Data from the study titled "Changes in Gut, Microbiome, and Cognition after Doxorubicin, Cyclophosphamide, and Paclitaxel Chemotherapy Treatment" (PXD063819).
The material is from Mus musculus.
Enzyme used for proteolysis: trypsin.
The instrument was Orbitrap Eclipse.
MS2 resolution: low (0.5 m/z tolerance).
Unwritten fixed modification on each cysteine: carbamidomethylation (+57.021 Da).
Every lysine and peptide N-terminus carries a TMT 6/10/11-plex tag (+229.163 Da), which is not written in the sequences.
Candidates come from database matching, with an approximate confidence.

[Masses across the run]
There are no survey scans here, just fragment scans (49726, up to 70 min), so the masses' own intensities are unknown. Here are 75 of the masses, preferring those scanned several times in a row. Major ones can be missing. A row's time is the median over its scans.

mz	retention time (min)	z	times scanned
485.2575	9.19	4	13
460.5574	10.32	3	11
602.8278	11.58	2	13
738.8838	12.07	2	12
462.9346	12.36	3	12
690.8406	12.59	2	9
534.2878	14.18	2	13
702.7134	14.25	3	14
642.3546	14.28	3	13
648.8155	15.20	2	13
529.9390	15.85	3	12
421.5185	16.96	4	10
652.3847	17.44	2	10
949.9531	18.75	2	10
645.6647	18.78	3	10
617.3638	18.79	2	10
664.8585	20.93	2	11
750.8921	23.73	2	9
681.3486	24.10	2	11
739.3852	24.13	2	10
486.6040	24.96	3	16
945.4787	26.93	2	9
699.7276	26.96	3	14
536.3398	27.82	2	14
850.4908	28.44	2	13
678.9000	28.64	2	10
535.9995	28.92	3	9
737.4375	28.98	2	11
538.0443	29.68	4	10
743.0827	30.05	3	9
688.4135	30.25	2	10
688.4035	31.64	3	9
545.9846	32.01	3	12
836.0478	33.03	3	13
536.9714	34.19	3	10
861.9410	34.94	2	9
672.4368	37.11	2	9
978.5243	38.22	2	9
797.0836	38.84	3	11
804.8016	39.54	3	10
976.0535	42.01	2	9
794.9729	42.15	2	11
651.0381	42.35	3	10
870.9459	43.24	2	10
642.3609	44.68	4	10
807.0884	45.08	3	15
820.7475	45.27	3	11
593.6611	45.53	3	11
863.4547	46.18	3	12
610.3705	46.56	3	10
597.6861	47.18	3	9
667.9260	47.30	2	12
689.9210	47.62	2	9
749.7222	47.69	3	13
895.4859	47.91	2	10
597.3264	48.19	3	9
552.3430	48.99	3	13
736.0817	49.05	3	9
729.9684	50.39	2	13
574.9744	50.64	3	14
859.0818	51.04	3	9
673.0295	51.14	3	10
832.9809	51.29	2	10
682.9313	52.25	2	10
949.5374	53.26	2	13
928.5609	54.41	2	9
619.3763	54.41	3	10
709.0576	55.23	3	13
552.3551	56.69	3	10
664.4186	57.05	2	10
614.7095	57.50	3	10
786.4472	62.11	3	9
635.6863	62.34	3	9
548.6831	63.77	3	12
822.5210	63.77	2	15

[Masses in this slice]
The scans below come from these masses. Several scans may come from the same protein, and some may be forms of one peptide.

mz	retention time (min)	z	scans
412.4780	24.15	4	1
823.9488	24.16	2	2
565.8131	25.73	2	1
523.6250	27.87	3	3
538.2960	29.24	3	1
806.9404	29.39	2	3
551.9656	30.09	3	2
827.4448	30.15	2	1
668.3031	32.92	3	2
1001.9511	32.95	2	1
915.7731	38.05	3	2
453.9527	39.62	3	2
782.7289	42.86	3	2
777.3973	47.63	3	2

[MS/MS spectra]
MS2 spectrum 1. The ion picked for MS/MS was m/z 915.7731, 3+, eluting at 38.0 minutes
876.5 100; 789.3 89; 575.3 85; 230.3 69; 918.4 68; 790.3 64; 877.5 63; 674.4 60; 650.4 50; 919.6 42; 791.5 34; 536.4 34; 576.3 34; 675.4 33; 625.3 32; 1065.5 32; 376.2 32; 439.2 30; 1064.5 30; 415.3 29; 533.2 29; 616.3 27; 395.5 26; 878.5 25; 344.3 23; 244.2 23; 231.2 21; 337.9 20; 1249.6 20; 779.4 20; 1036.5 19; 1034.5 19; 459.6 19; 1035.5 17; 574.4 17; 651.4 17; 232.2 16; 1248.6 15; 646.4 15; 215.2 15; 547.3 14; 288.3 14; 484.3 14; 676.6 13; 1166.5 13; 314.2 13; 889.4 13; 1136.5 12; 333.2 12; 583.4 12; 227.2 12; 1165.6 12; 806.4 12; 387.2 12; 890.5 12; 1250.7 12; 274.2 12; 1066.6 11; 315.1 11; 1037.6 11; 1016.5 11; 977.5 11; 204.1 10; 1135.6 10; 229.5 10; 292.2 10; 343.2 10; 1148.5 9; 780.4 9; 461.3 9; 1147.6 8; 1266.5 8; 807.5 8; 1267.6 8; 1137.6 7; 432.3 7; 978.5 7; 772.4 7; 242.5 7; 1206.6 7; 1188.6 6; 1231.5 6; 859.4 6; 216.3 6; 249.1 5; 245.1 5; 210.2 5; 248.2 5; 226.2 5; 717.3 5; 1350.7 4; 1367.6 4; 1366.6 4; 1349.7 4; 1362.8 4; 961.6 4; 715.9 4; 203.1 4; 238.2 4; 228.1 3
Proposed peptides: {"NACVDQFTTLCATGTPENCK": "99%"}
Annotation:
376.2: y1 +K
536.4: y2 +C
650.4: y3 +N
779.4: y4 +E
876.5: y5 +P
977.5: y6 +T
1034.5: y7 +G
1135.6: y8 +T
1206.6: y9 +A
1366.6: y10 +C
344.3: b1 +N
415.3: b2 +A
575.3: b3 +C
674.4: b4 +V
789.3: b5 +D
1064.5: b7 +QF
1165.6: b8 +T
1266.5: b9 +T
859.4: y5-NH3
1016.5: y7-H2O
1188.6: y9-H2O
1349.7: y10-NH3
772.4: b5-NH3
1147.6: b8-H2O
1148.5: b8-NH3
1248.6: b9-H2O
1249.6: b9-NH3
1362.8: b10-NH3
387.2: a2
547.3: a3
646.4: a4
889.4: a6
1036.5: y16(2+) or a7
576.3: b3 isotope
651.4: y3 isotope
675.4: b4 isotope
780.4: y4 isotope
877.5: y5 isotope
978.5: y6 isotope
1250.7: b9-NH3 isotope
1267.6: b9 isotope
1350.7: y10-NH3 isotope
1367.6: y10 isotope

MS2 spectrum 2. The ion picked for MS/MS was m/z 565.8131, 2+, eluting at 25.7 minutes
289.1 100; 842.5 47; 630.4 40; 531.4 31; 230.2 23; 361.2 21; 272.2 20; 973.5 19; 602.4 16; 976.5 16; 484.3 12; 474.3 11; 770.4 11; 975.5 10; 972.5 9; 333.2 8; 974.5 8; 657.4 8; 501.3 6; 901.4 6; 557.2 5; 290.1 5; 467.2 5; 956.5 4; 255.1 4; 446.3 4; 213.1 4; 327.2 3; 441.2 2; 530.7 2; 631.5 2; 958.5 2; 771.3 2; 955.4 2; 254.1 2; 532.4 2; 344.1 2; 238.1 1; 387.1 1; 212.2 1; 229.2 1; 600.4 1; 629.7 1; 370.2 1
Proposed peptides: {"MLGVPDNR": "99%"}
Annotation:
289.1: y2 +NR
501.3: y4 +PD
657.4: y6 +GV
770.4: y7 +L
361.2: b1 +M
474.3: b2 +L
531.4: b3 +G
630.4: b4 +V
842.5: b6 +PD
956.5: b7 +N
272.2: y2-NH3
484.3: y4-NH3
333.2: a1
446.3: a2
602.4: a4
532.4: b3 isotope
631.5: b4 isotope
771.3: y7 isotope

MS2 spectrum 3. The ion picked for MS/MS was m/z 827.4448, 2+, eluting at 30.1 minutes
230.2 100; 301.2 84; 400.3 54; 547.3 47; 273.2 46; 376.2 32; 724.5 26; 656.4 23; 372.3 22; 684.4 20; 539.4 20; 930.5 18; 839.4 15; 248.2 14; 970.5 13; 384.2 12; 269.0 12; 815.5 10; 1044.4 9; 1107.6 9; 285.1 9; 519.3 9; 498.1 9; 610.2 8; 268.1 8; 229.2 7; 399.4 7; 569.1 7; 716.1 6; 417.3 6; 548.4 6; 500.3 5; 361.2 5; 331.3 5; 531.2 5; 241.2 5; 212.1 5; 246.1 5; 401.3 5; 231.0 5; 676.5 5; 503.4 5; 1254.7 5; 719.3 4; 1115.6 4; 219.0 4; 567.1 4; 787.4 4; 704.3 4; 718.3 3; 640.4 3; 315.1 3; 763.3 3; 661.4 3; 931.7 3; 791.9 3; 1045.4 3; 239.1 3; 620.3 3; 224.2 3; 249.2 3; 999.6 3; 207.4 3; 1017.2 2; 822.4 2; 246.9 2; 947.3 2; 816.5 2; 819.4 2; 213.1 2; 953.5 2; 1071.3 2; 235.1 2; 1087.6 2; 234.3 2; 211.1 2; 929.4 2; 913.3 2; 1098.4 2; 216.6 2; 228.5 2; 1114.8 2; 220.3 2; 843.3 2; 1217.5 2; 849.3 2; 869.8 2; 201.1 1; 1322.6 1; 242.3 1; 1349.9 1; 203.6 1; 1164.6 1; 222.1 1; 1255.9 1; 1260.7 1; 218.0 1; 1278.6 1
Proposed peptides: {"AVFHMDNAYK": "99%"}
Annotation:
376.2: y1 +K
539.4: y2 +Y
610.2: y3 +A
724.5: y4 +N
839.4: y5 +D
970.5: y6 +M
1107.6: y7 +H
1254.7: y8 +F
301.2: b1 +A
400.3: b2 +V
547.3: b3 +F
684.4: b4 +H
815.5: b5 +M
930.5: b6 +D
1044.4: b7 +N
1115.6: b8 +A
1278.6: b9 +Y
822.4: y5-NH3
953.5: y6-NH3
273.2: a1
372.3: a2
519.3: a3
656.4: a4
401.3: b2 isotope
548.4: b3 isotope
816.5: b5 isotope
931.7: b6 isotope
1045.4: b7 isotope
1255.9: y8 isotope

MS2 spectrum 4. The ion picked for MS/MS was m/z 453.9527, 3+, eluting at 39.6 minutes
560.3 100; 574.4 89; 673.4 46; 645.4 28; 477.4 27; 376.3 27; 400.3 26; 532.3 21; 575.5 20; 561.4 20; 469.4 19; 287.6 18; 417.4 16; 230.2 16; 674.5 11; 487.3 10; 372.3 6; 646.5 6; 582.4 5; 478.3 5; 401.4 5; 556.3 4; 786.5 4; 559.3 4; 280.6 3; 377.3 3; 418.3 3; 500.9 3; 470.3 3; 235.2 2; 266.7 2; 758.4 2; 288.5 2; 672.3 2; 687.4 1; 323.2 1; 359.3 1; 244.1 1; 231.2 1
Proposed peptides: {"GLCIIPTK": "99%"}
Annotation:
376.3: y1 +K
477.4: y2 +T
574.4: y3 +P
287.6: y3(2+)
400.3: b2 +GL
560.3: b3 +C
673.4: b4 +I
786.5: b5 +I
556.3: y3-H2O
372.3: a2
532.3: a3
377.3: y1 isotope
401.4: b2 isotope
478.3: y2 isotope
561.4: b3 isotope
575.5: y3 isotope
674.5: b4 isotope

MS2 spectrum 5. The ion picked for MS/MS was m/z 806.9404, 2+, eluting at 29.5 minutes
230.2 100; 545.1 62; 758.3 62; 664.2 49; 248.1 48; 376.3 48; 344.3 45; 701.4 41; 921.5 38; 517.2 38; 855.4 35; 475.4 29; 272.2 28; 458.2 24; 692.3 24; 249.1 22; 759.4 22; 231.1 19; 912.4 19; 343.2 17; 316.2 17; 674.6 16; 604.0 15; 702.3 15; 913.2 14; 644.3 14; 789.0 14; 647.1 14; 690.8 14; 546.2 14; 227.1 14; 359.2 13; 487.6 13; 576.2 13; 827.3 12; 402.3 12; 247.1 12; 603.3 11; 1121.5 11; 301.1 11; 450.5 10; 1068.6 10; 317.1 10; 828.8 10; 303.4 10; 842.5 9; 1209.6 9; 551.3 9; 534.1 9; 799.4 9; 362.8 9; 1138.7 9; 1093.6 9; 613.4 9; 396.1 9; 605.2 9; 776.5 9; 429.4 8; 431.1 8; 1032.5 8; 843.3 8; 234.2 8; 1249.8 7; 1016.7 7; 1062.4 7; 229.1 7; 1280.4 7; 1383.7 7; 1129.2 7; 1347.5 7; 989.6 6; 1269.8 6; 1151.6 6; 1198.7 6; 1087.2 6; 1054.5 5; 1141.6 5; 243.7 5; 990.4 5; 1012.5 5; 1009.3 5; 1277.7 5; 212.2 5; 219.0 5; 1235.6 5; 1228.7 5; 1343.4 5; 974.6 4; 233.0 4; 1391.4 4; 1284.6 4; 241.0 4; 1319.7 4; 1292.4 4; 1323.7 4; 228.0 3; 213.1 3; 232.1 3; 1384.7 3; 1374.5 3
Proposed peptides: {"NNSFYGPEVK": "99%"}
Annotation:
376.3: y1 +K
475.4: y2 +V
701.4: y4 +PE
758.3: y5 +G
921.5: y6 +Y
1068.6: y7 +F
344.3: b1 +N
458.2: b2 +N
545.1: b3 +S
692.3: b4 +F
855.4: b5 +Y
912.4: b6 +G
1009.3: b7 +P
359.2: y1-NH3
1121.5: b8-NH3
316.2: a1
517.2: a3
664.2: a4
1209.6: a9
546.2: b3 isotope
702.3: y4 isotope
759.4: y5 isotope

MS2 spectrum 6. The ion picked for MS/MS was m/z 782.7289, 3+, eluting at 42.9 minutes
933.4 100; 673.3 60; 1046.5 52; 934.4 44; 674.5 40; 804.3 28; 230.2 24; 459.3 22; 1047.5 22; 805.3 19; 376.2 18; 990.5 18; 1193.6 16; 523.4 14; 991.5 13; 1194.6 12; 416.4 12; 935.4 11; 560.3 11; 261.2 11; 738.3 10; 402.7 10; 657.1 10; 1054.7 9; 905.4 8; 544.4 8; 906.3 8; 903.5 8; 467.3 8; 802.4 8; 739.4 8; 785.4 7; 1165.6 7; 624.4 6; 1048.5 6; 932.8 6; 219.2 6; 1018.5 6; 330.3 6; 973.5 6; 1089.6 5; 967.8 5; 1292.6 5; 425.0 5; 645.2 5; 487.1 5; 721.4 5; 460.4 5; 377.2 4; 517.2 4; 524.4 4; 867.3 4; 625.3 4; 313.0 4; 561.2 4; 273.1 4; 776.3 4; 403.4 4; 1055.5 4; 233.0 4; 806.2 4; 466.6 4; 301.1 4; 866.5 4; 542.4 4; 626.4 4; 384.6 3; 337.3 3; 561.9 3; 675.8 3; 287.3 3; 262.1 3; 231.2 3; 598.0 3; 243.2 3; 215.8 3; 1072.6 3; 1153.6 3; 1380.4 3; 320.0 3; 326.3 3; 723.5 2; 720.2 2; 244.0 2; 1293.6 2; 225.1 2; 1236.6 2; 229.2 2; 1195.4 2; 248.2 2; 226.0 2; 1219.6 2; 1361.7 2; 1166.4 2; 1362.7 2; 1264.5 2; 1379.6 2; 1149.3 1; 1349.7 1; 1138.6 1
Proposed peptides: {"GEAGEMELFVSTQNTM[Oxidation]K": "99%"}
Annotation:
376.2: y1 +K
523.4: y2 +M[Oxidation]
624.4: y3 +T
738.3: y4 +N
866.5: y5 +Q
1054.7: y7 +ST
1153.6: y8 +V
287.3: b1 +G
416.4: b2 +E
544.4: b4 +AG
673.3: b5 +E
804.3: b6 +M
402.7: b6(2+)
933.4: b7 +E
467.3: b7(2+)
1046.5: b8 +L
1193.6: b9 +F
1292.6: b10 +V
1379.6: b11 +S
903.5: b15-H2O(2+)
459.3: a3
905.4: a7
377.2: y1 isotope
524.4: y2 isotope
805.3: b6 isotope
934.4: b7 isotope
1047.5: b8 isotope
1055.5: y7 isotope
1194.6: b9 isotope
1293.6: b10 isotope

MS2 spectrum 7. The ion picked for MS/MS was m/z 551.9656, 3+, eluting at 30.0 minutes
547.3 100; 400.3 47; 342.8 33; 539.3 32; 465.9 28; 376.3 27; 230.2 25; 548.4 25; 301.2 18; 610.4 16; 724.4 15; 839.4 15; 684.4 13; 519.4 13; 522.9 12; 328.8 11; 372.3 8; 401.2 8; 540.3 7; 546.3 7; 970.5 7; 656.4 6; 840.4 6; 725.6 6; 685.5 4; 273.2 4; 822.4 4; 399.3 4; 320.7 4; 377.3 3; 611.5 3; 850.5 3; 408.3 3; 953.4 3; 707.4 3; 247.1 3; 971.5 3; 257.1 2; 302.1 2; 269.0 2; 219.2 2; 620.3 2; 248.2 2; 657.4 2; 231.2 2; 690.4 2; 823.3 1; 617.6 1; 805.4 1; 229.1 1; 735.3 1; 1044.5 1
The same neutral mass as scan 3, at another charge and at about the same time. The peaks in common include that scan's b4, b7, y1, y2, y3, y4, y5 and y6.
Proposed peptides: {"AVFHMDNAYK": "99%"}
Annotation:
376.3: y1 +K
539.3: y2 +Y
610.4: y3 +A
724.4: y4 +N
839.4: y5 +D
970.5: y6 +M
301.2: b1 +A
400.3: b2 +V
547.3: b3 +F
684.4: b4 +H
342.8: b4(2+)
408.3: b5(2+) +M
465.9: b6(2+) +D
1044.5: b7 +N
522.9: b7(2+)
707.4: y4-NH3
399.3: b5-H2O(2+)
273.2: a1
372.3: a2
519.4: a3
656.4: a4
377.3: y1 isotope
401.2: b2 isotope
540.3: y2 isotope
548.4: b3 isotope
611.5: y3 isotope
685.5: b4 isotope
725.6: y4 isotope
840.4: y5 isotope
971.5: y6 isotope

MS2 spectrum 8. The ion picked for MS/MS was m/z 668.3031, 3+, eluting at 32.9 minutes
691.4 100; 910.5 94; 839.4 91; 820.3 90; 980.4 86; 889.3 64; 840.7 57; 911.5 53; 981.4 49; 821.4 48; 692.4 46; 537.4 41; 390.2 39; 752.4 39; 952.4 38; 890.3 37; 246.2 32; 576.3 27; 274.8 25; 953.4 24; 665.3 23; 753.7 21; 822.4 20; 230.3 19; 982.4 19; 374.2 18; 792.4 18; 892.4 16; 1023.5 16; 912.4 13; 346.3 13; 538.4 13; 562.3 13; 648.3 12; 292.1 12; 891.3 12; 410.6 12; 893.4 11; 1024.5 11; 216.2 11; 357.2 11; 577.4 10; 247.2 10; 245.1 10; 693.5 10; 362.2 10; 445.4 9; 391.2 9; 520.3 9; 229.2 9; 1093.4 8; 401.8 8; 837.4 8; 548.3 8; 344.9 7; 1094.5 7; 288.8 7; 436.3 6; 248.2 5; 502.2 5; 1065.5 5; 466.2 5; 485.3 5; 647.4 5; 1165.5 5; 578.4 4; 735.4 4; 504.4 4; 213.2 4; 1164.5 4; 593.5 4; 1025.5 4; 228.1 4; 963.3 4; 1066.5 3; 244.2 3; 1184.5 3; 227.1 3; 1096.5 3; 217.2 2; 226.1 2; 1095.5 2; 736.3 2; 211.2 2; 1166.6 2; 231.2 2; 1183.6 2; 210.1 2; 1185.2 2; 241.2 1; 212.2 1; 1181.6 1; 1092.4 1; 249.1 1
Proposed peptides: {"CWDECIASSQYQAR": "99%"}
Annotation:
246.2: y2 +AR
374.2: y3 +Q
537.4: y4 +Y
665.3: y5 +Q
752.4: y6 +S
839.4: y7 +S
910.5: y8 +A
1023.5: y9 +I
1183.6: y10 +C
390.2: b1 +C
576.3: b2 +W
691.4: b3 +D
820.3: b4 +E
980.4: b5 +C
1093.4: b6 +I
1164.5: b7 +A
228.1: y2-H2O
229.2: y2-NH3
357.2: y3-NH3
520.3: y4-NH3
647.4: y5-H2O
735.4: y6-NH3
362.2: a1
548.3: a2
792.4: a4
1065.5: a6
391.2: b1 isotope
538.4: y4 isotope
577.4: b2 isotope
692.4: b3 isotope
736.3: y6-NH3 isotope
821.4: b4 isotope
911.5: y8 isotope
981.4: b5 isotope
1024.5: y9 isotope
1094.5: b6 isotope

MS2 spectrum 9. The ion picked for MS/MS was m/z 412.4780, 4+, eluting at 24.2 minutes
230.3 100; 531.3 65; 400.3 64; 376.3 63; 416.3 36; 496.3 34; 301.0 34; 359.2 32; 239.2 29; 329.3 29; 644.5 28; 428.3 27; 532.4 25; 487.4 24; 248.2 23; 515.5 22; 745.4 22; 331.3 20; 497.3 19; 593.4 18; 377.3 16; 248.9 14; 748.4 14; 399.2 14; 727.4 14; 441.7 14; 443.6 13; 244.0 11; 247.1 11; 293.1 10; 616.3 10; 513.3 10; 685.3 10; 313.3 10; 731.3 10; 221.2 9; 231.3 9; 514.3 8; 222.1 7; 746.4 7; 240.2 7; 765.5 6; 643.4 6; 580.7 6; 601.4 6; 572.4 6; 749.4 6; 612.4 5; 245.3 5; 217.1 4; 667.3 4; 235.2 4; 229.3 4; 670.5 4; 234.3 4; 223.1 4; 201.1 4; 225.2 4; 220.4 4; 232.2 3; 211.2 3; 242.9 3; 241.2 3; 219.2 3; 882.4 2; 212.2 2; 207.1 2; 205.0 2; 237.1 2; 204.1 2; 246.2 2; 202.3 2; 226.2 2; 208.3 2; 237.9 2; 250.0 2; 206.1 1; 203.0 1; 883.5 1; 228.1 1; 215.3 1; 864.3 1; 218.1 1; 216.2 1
Proposed peptides: {"EGDLTHFNQK": "99%"}
Annotation:
376.3: y1 +K
765.5: y4 +FNQ
616.3: y8(2+)
359.2: b1 +E
416.3: b2 +G
531.3: b3 +D
644.5: b4 +L
745.4: b5 +T
882.4: b6 +H
441.7: b6(2+)
515.5: b7(2+) +F
572.4: b8(2+) +N
487.4: y2-NH3
601.4: y3-NH3
748.4: y4-NH3
513.3: b3-H2O
727.4: b5-H2O
331.3: a1
377.3: y1 isotope
532.4: b3 isotope
746.4: b5 isotope
749.4: y4-NH3 isotope
883.5: b6 isotope

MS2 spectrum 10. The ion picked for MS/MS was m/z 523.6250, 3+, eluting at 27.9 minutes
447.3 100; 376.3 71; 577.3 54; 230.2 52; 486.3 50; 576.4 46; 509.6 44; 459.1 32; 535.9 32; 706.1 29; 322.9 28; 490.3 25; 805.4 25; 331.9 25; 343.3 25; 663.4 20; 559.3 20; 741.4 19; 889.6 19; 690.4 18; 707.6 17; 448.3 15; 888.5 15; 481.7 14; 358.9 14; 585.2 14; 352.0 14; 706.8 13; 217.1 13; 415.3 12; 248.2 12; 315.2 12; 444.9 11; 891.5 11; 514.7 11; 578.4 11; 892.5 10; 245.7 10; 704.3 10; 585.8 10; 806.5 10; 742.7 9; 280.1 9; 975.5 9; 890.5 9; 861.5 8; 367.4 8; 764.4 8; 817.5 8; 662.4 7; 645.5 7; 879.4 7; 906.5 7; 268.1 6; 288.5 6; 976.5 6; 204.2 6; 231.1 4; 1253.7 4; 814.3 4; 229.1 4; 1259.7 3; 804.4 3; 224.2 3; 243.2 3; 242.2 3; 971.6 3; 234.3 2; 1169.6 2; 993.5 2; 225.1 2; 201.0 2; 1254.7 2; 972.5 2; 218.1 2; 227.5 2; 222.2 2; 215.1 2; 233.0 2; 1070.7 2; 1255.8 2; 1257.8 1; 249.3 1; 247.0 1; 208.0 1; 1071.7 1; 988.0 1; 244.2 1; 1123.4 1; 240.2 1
Proposed peptides: {"IM[Oxidation]SIDTSEAK": "99%"}
Annotation:
376.3: y1 +K
447.3: y2 +A
224.2: y2(2+)
576.4: y3 +E
663.4: y4 +S
764.4: y5 +T
879.4: y6 +D
343.3: b1 +I
490.3: b2 +M[Oxidation]
577.3: b3 +S
690.4: b4 +I
805.4: b5 +D
906.5: b6 +T
993.5: b7 +S
645.5: y4-H2O
861.5: y6-H2O
888.5: b6-H2O
444.9: b6-H2O(2+)
315.2: a1
662.4: a4
559.3: b3-H2O or y3-NH3
975.5: b7-H2O or y7-NH3
448.3: y2 isotope
578.4: b3 isotope
806.5: b5 isotope

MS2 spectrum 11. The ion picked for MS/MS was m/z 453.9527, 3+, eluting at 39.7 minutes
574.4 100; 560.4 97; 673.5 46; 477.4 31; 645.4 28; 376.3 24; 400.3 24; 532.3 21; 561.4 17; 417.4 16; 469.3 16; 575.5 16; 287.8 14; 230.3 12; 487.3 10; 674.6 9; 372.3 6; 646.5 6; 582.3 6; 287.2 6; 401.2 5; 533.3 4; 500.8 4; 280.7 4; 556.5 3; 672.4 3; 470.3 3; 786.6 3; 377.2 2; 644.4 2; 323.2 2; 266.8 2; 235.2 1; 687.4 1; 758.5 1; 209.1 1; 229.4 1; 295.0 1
The same precursor as scan 4 and at about the same time. The peaks in common include that scan's b2, b3, b4, b5, y1, y2, y3 and y3(2+).
Proposed peptides: {"GLCIIPTK": "99%"}
Annotation:
376.3: y1 +K
477.4: y2 +T
574.4: y3 +P
287.8: y3(2+)
287.2: b1 +G
400.3: b2 +L
560.4: b3 +C
673.5: b4 +I
786.6: b5 +I
556.5: y3-H2O
372.3: a2
532.3: a3
645.4: a4
377.2: y1 isotope
401.2: b2 isotope
561.4: b3 isotope
575.5: y3 isotope
674.6: b4 isotope

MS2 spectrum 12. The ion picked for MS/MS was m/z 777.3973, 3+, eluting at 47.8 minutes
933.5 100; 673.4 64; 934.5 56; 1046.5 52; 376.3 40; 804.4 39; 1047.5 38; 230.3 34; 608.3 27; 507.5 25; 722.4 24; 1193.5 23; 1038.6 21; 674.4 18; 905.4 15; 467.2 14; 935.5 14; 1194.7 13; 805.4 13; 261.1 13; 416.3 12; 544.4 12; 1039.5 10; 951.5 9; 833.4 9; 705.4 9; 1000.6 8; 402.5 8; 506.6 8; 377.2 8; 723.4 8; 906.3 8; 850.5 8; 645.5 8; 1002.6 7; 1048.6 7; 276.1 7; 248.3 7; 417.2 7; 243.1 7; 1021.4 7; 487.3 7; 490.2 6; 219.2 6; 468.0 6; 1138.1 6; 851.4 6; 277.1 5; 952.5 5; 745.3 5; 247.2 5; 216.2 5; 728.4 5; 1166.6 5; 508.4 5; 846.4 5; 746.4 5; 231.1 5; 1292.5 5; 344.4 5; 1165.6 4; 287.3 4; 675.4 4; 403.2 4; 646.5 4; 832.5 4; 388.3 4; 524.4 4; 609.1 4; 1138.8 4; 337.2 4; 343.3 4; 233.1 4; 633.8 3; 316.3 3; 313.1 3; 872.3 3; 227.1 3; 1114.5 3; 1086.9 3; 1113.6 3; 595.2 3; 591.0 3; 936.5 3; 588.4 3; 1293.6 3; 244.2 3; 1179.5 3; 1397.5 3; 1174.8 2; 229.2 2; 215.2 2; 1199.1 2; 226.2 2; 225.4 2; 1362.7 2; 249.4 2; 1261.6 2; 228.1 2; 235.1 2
Compared with scan 6, the neutral mass is about 15.99 Da lighter. The peaks in common include scan 6's b2, b4, b5, b6, b7, b8, b9 and y1. Moved by the same mass: scan 6's y2 to 507.5, y3 to 608.3, y4 to 722.4, y5 to 850.5, y7 to 1038.6.
Proposed peptides: {"GEAGEMELFVSTQNTMK": "99%"}
Annotation:
376.3: y1 +K
507.5: y2 +M
608.3: y3 +T
722.4: y4 +N
850.5: y5 +Q
951.5: y6 +T
1038.6: y7 +S
287.3: b1 +G
416.3: b2 +E
487.3: b3 +A
544.4: b4 +G
673.4: b5 +E
804.4: b6 +M
933.5: b7 +E
1046.5: b8 +L
1193.5: b9 +F
705.4: y4-NH3
832.5: y5-H2O
833.4: y5-NH3
388.3: a2
905.4: a7
467.2: b7(2+) or y6-H2O(2+)
377.2: y1 isotope
508.4: y2 isotope
674.4: b5 isotope
723.4: y4 isotope
805.4: b6 isotope
934.5: b7 isotope
952.5: y6 isotope
1039.5: y7 isotope
1047.5: b8 isotope
1194.7: b9 isotope

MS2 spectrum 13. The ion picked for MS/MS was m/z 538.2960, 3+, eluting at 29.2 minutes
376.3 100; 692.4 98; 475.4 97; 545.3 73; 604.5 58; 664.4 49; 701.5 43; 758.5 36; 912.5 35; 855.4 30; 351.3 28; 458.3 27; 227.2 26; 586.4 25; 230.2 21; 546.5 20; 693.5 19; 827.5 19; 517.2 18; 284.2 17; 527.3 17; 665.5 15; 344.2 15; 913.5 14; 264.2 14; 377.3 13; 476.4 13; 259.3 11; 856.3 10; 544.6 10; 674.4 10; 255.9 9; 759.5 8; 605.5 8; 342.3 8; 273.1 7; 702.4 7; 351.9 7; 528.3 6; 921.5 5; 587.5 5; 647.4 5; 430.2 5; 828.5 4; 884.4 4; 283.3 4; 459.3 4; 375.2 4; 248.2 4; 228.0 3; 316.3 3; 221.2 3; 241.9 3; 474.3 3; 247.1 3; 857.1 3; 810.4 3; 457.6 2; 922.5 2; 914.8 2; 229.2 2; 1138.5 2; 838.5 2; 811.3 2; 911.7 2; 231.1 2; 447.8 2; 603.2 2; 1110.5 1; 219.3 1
Same neutral mass as scan 5, in a different charge state and at about the same time. Shared peaks include scan 5's b4, b5, b6, y1, y2, y4, y5 and y6.
Proposed peptides: {"NNSFYGPEVK": "99%"}
Annotation:
376.3: y1 +K
475.4: y2 +V
604.5: y3 +E
701.5: y4 +P
351.3: y4(2+)
758.5: y5 +G
921.5: y6 +Y
344.2: b1 +N
458.3: b2 +N
545.3: b3 +S
692.4: b4 +F
855.4: b5 +Y
912.5: b6 +G
1138.5: b8 +PE
586.4: y3-H2O
527.3: b3-H2O
674.4: b4-H2O
316.3: a1
430.2: a2
517.2: a3
664.4: a4
377.3: y1 isotope
459.3: b2 isotope
476.4: y2 isotope
546.5: b3 isotope
605.5: y3 isotope
693.5: b4 isotope
702.4: y4 isotope
759.5: y5 isotope
856.3: b5 isotope
913.5: b6 isotope
922.5: y6 isotope

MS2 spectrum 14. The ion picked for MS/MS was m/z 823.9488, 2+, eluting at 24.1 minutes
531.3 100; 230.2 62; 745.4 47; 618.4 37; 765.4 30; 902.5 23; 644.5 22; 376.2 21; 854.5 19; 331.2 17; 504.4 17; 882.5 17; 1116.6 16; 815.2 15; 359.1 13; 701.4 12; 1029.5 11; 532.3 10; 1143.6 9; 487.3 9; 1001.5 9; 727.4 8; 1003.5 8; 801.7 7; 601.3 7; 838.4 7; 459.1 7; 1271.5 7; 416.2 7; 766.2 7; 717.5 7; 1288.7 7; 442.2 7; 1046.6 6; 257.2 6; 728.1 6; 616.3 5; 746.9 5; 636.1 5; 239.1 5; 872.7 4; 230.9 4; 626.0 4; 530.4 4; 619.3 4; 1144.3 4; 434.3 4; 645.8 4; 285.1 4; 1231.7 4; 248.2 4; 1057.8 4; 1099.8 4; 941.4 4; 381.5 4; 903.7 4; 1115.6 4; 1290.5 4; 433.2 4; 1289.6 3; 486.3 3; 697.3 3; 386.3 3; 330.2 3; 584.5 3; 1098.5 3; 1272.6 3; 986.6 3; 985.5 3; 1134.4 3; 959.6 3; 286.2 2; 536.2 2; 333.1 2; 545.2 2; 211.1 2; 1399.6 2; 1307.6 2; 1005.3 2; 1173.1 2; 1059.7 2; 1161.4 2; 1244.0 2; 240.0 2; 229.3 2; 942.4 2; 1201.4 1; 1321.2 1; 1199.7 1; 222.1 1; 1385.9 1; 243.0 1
The same neutral mass as scan 9, in a different charge state and at about the same time. The peaks in common include scan 9's b1, b2, b3, b4, b5, b6, y1 and y4.
Proposed peptides: {"EGDLTHFNQK": "99%"}
Annotation:
376.2: y1 +K
504.4: y2 +Q
618.4: y3 +N
765.4: y4 +F
902.5: y5 +H
1003.5: y6 +T
1116.6: y7 +L
1231.7: y8 +D
1288.7: y9 +G
359.1: b1 +E
416.2: b2 +G
531.3: b3 +D
644.5: b4 +L
745.4: b5 +T
882.5: b6 +H
1029.5: b7 +F
1143.6: b8 +N
486.3: y2-H2O
487.3: y2-NH3
601.3: y3-NH3
985.5: y6-H2O
986.6: y6-NH3
727.4: b5-H2O
331.2: a1
854.5: a6
1001.5: a7
1115.6: a8
815.2: parent-H2O(2+)
532.3: b3 isotope
619.3: y3 isotope
903.7: y5 isotope
1289.6: y9 isotope

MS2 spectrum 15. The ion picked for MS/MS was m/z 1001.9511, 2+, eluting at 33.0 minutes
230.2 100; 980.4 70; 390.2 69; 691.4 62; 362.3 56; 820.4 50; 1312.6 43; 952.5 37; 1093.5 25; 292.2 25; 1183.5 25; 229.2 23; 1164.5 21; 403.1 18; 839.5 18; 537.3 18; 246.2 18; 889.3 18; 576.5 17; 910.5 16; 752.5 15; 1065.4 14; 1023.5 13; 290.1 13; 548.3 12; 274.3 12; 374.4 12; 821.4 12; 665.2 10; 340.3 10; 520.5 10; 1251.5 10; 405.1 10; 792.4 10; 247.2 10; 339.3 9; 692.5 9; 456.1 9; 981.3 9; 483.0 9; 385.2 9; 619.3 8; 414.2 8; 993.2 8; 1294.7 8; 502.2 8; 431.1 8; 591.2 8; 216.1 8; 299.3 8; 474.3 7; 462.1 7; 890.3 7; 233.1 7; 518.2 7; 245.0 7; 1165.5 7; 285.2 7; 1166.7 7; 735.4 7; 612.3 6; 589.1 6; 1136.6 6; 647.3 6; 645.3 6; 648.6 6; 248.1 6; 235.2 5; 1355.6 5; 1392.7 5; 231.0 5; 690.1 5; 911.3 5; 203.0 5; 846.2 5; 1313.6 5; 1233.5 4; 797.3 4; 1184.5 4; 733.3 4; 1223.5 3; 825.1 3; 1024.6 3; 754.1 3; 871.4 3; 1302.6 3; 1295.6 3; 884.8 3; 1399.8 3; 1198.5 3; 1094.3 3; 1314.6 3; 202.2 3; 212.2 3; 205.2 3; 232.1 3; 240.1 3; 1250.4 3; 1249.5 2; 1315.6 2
Same neutral mass as scan 8, in a different charge state and at about the same time. Recurring here: scan 8's y2, y3, y4, y6, y7, y8, y9 and y10.
Proposed peptides: {"CWDECIASSQYQAR": "99%"}
Annotation:
246.2: y2 +AR
374.4: y3 +Q
537.3: y4 +Y
752.5: y6 +SQ
839.5: y7 +S
910.5: y8 +A
1023.5: y9 +I
1183.5: y10 +C
1312.6: y11 +E
390.2: b1 +C
691.4: b3 +WD
820.4: b4 +E
980.4: b5 +C
1093.5: b6 +I
1164.5: b7 +A
1251.5: b8 +S
229.2: y2-NH3
647.3: y5-H2O
735.4: y6-NH3
1294.7: y11-H2O
1233.5: b8-H2O
362.3: a1
548.3: a2
792.4: a4
952.5: a5
993.2: parent-H2O(2+)
692.5: b3 isotope
911.3: y8 isotope
981.3: b5 isotope
1024.6: y9 isotope
1094.3: b6 isotope
1184.5: y10 isotope
1313.6: y11 isotope

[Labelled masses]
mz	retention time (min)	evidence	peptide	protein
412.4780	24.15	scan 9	EGDLTHFNQK	Xdh
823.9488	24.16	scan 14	EGDLTHFNQK	Xdh
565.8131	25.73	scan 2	MLGVPDNR	Xdh
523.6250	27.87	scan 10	IM[Oxidation]SIDTSEAK	Xdh
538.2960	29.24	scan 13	NNSFYGPEVK	Xdh
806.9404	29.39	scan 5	NNSFYGPEVK	Xdh
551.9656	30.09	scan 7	AVFHMDNAYK	Xdh
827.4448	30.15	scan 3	AVFHMDNAYK	Xdh
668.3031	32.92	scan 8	CWDECIASSQYQAR	Xdh
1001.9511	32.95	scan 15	CWDECIASSQYQAR	Xdh
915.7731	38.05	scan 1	NACVDQFTTLCATGTPENCK	Xdh
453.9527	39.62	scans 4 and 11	GLCIIPTK	Xdh
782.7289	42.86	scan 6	GEAGEMELFVSTQNTM[Oxidation]K	Xdh
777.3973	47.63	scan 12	GEAGEMELFVSTQNTMK	Xdh

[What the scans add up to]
- Scans 1, 2, 3, 4, 5, 6, 7, 8, 9, 10, 11, 12, 13, 14 and 15: 9 peptides of Xanthine dehydrogenase/oxidase (Xdh, Q00519). These scans cover residues 620-629, 707-716, 758-774, 782-789, 884-893, 952-961, 970-983, 1000-1007 and 1310-1329 of its 1335 residues.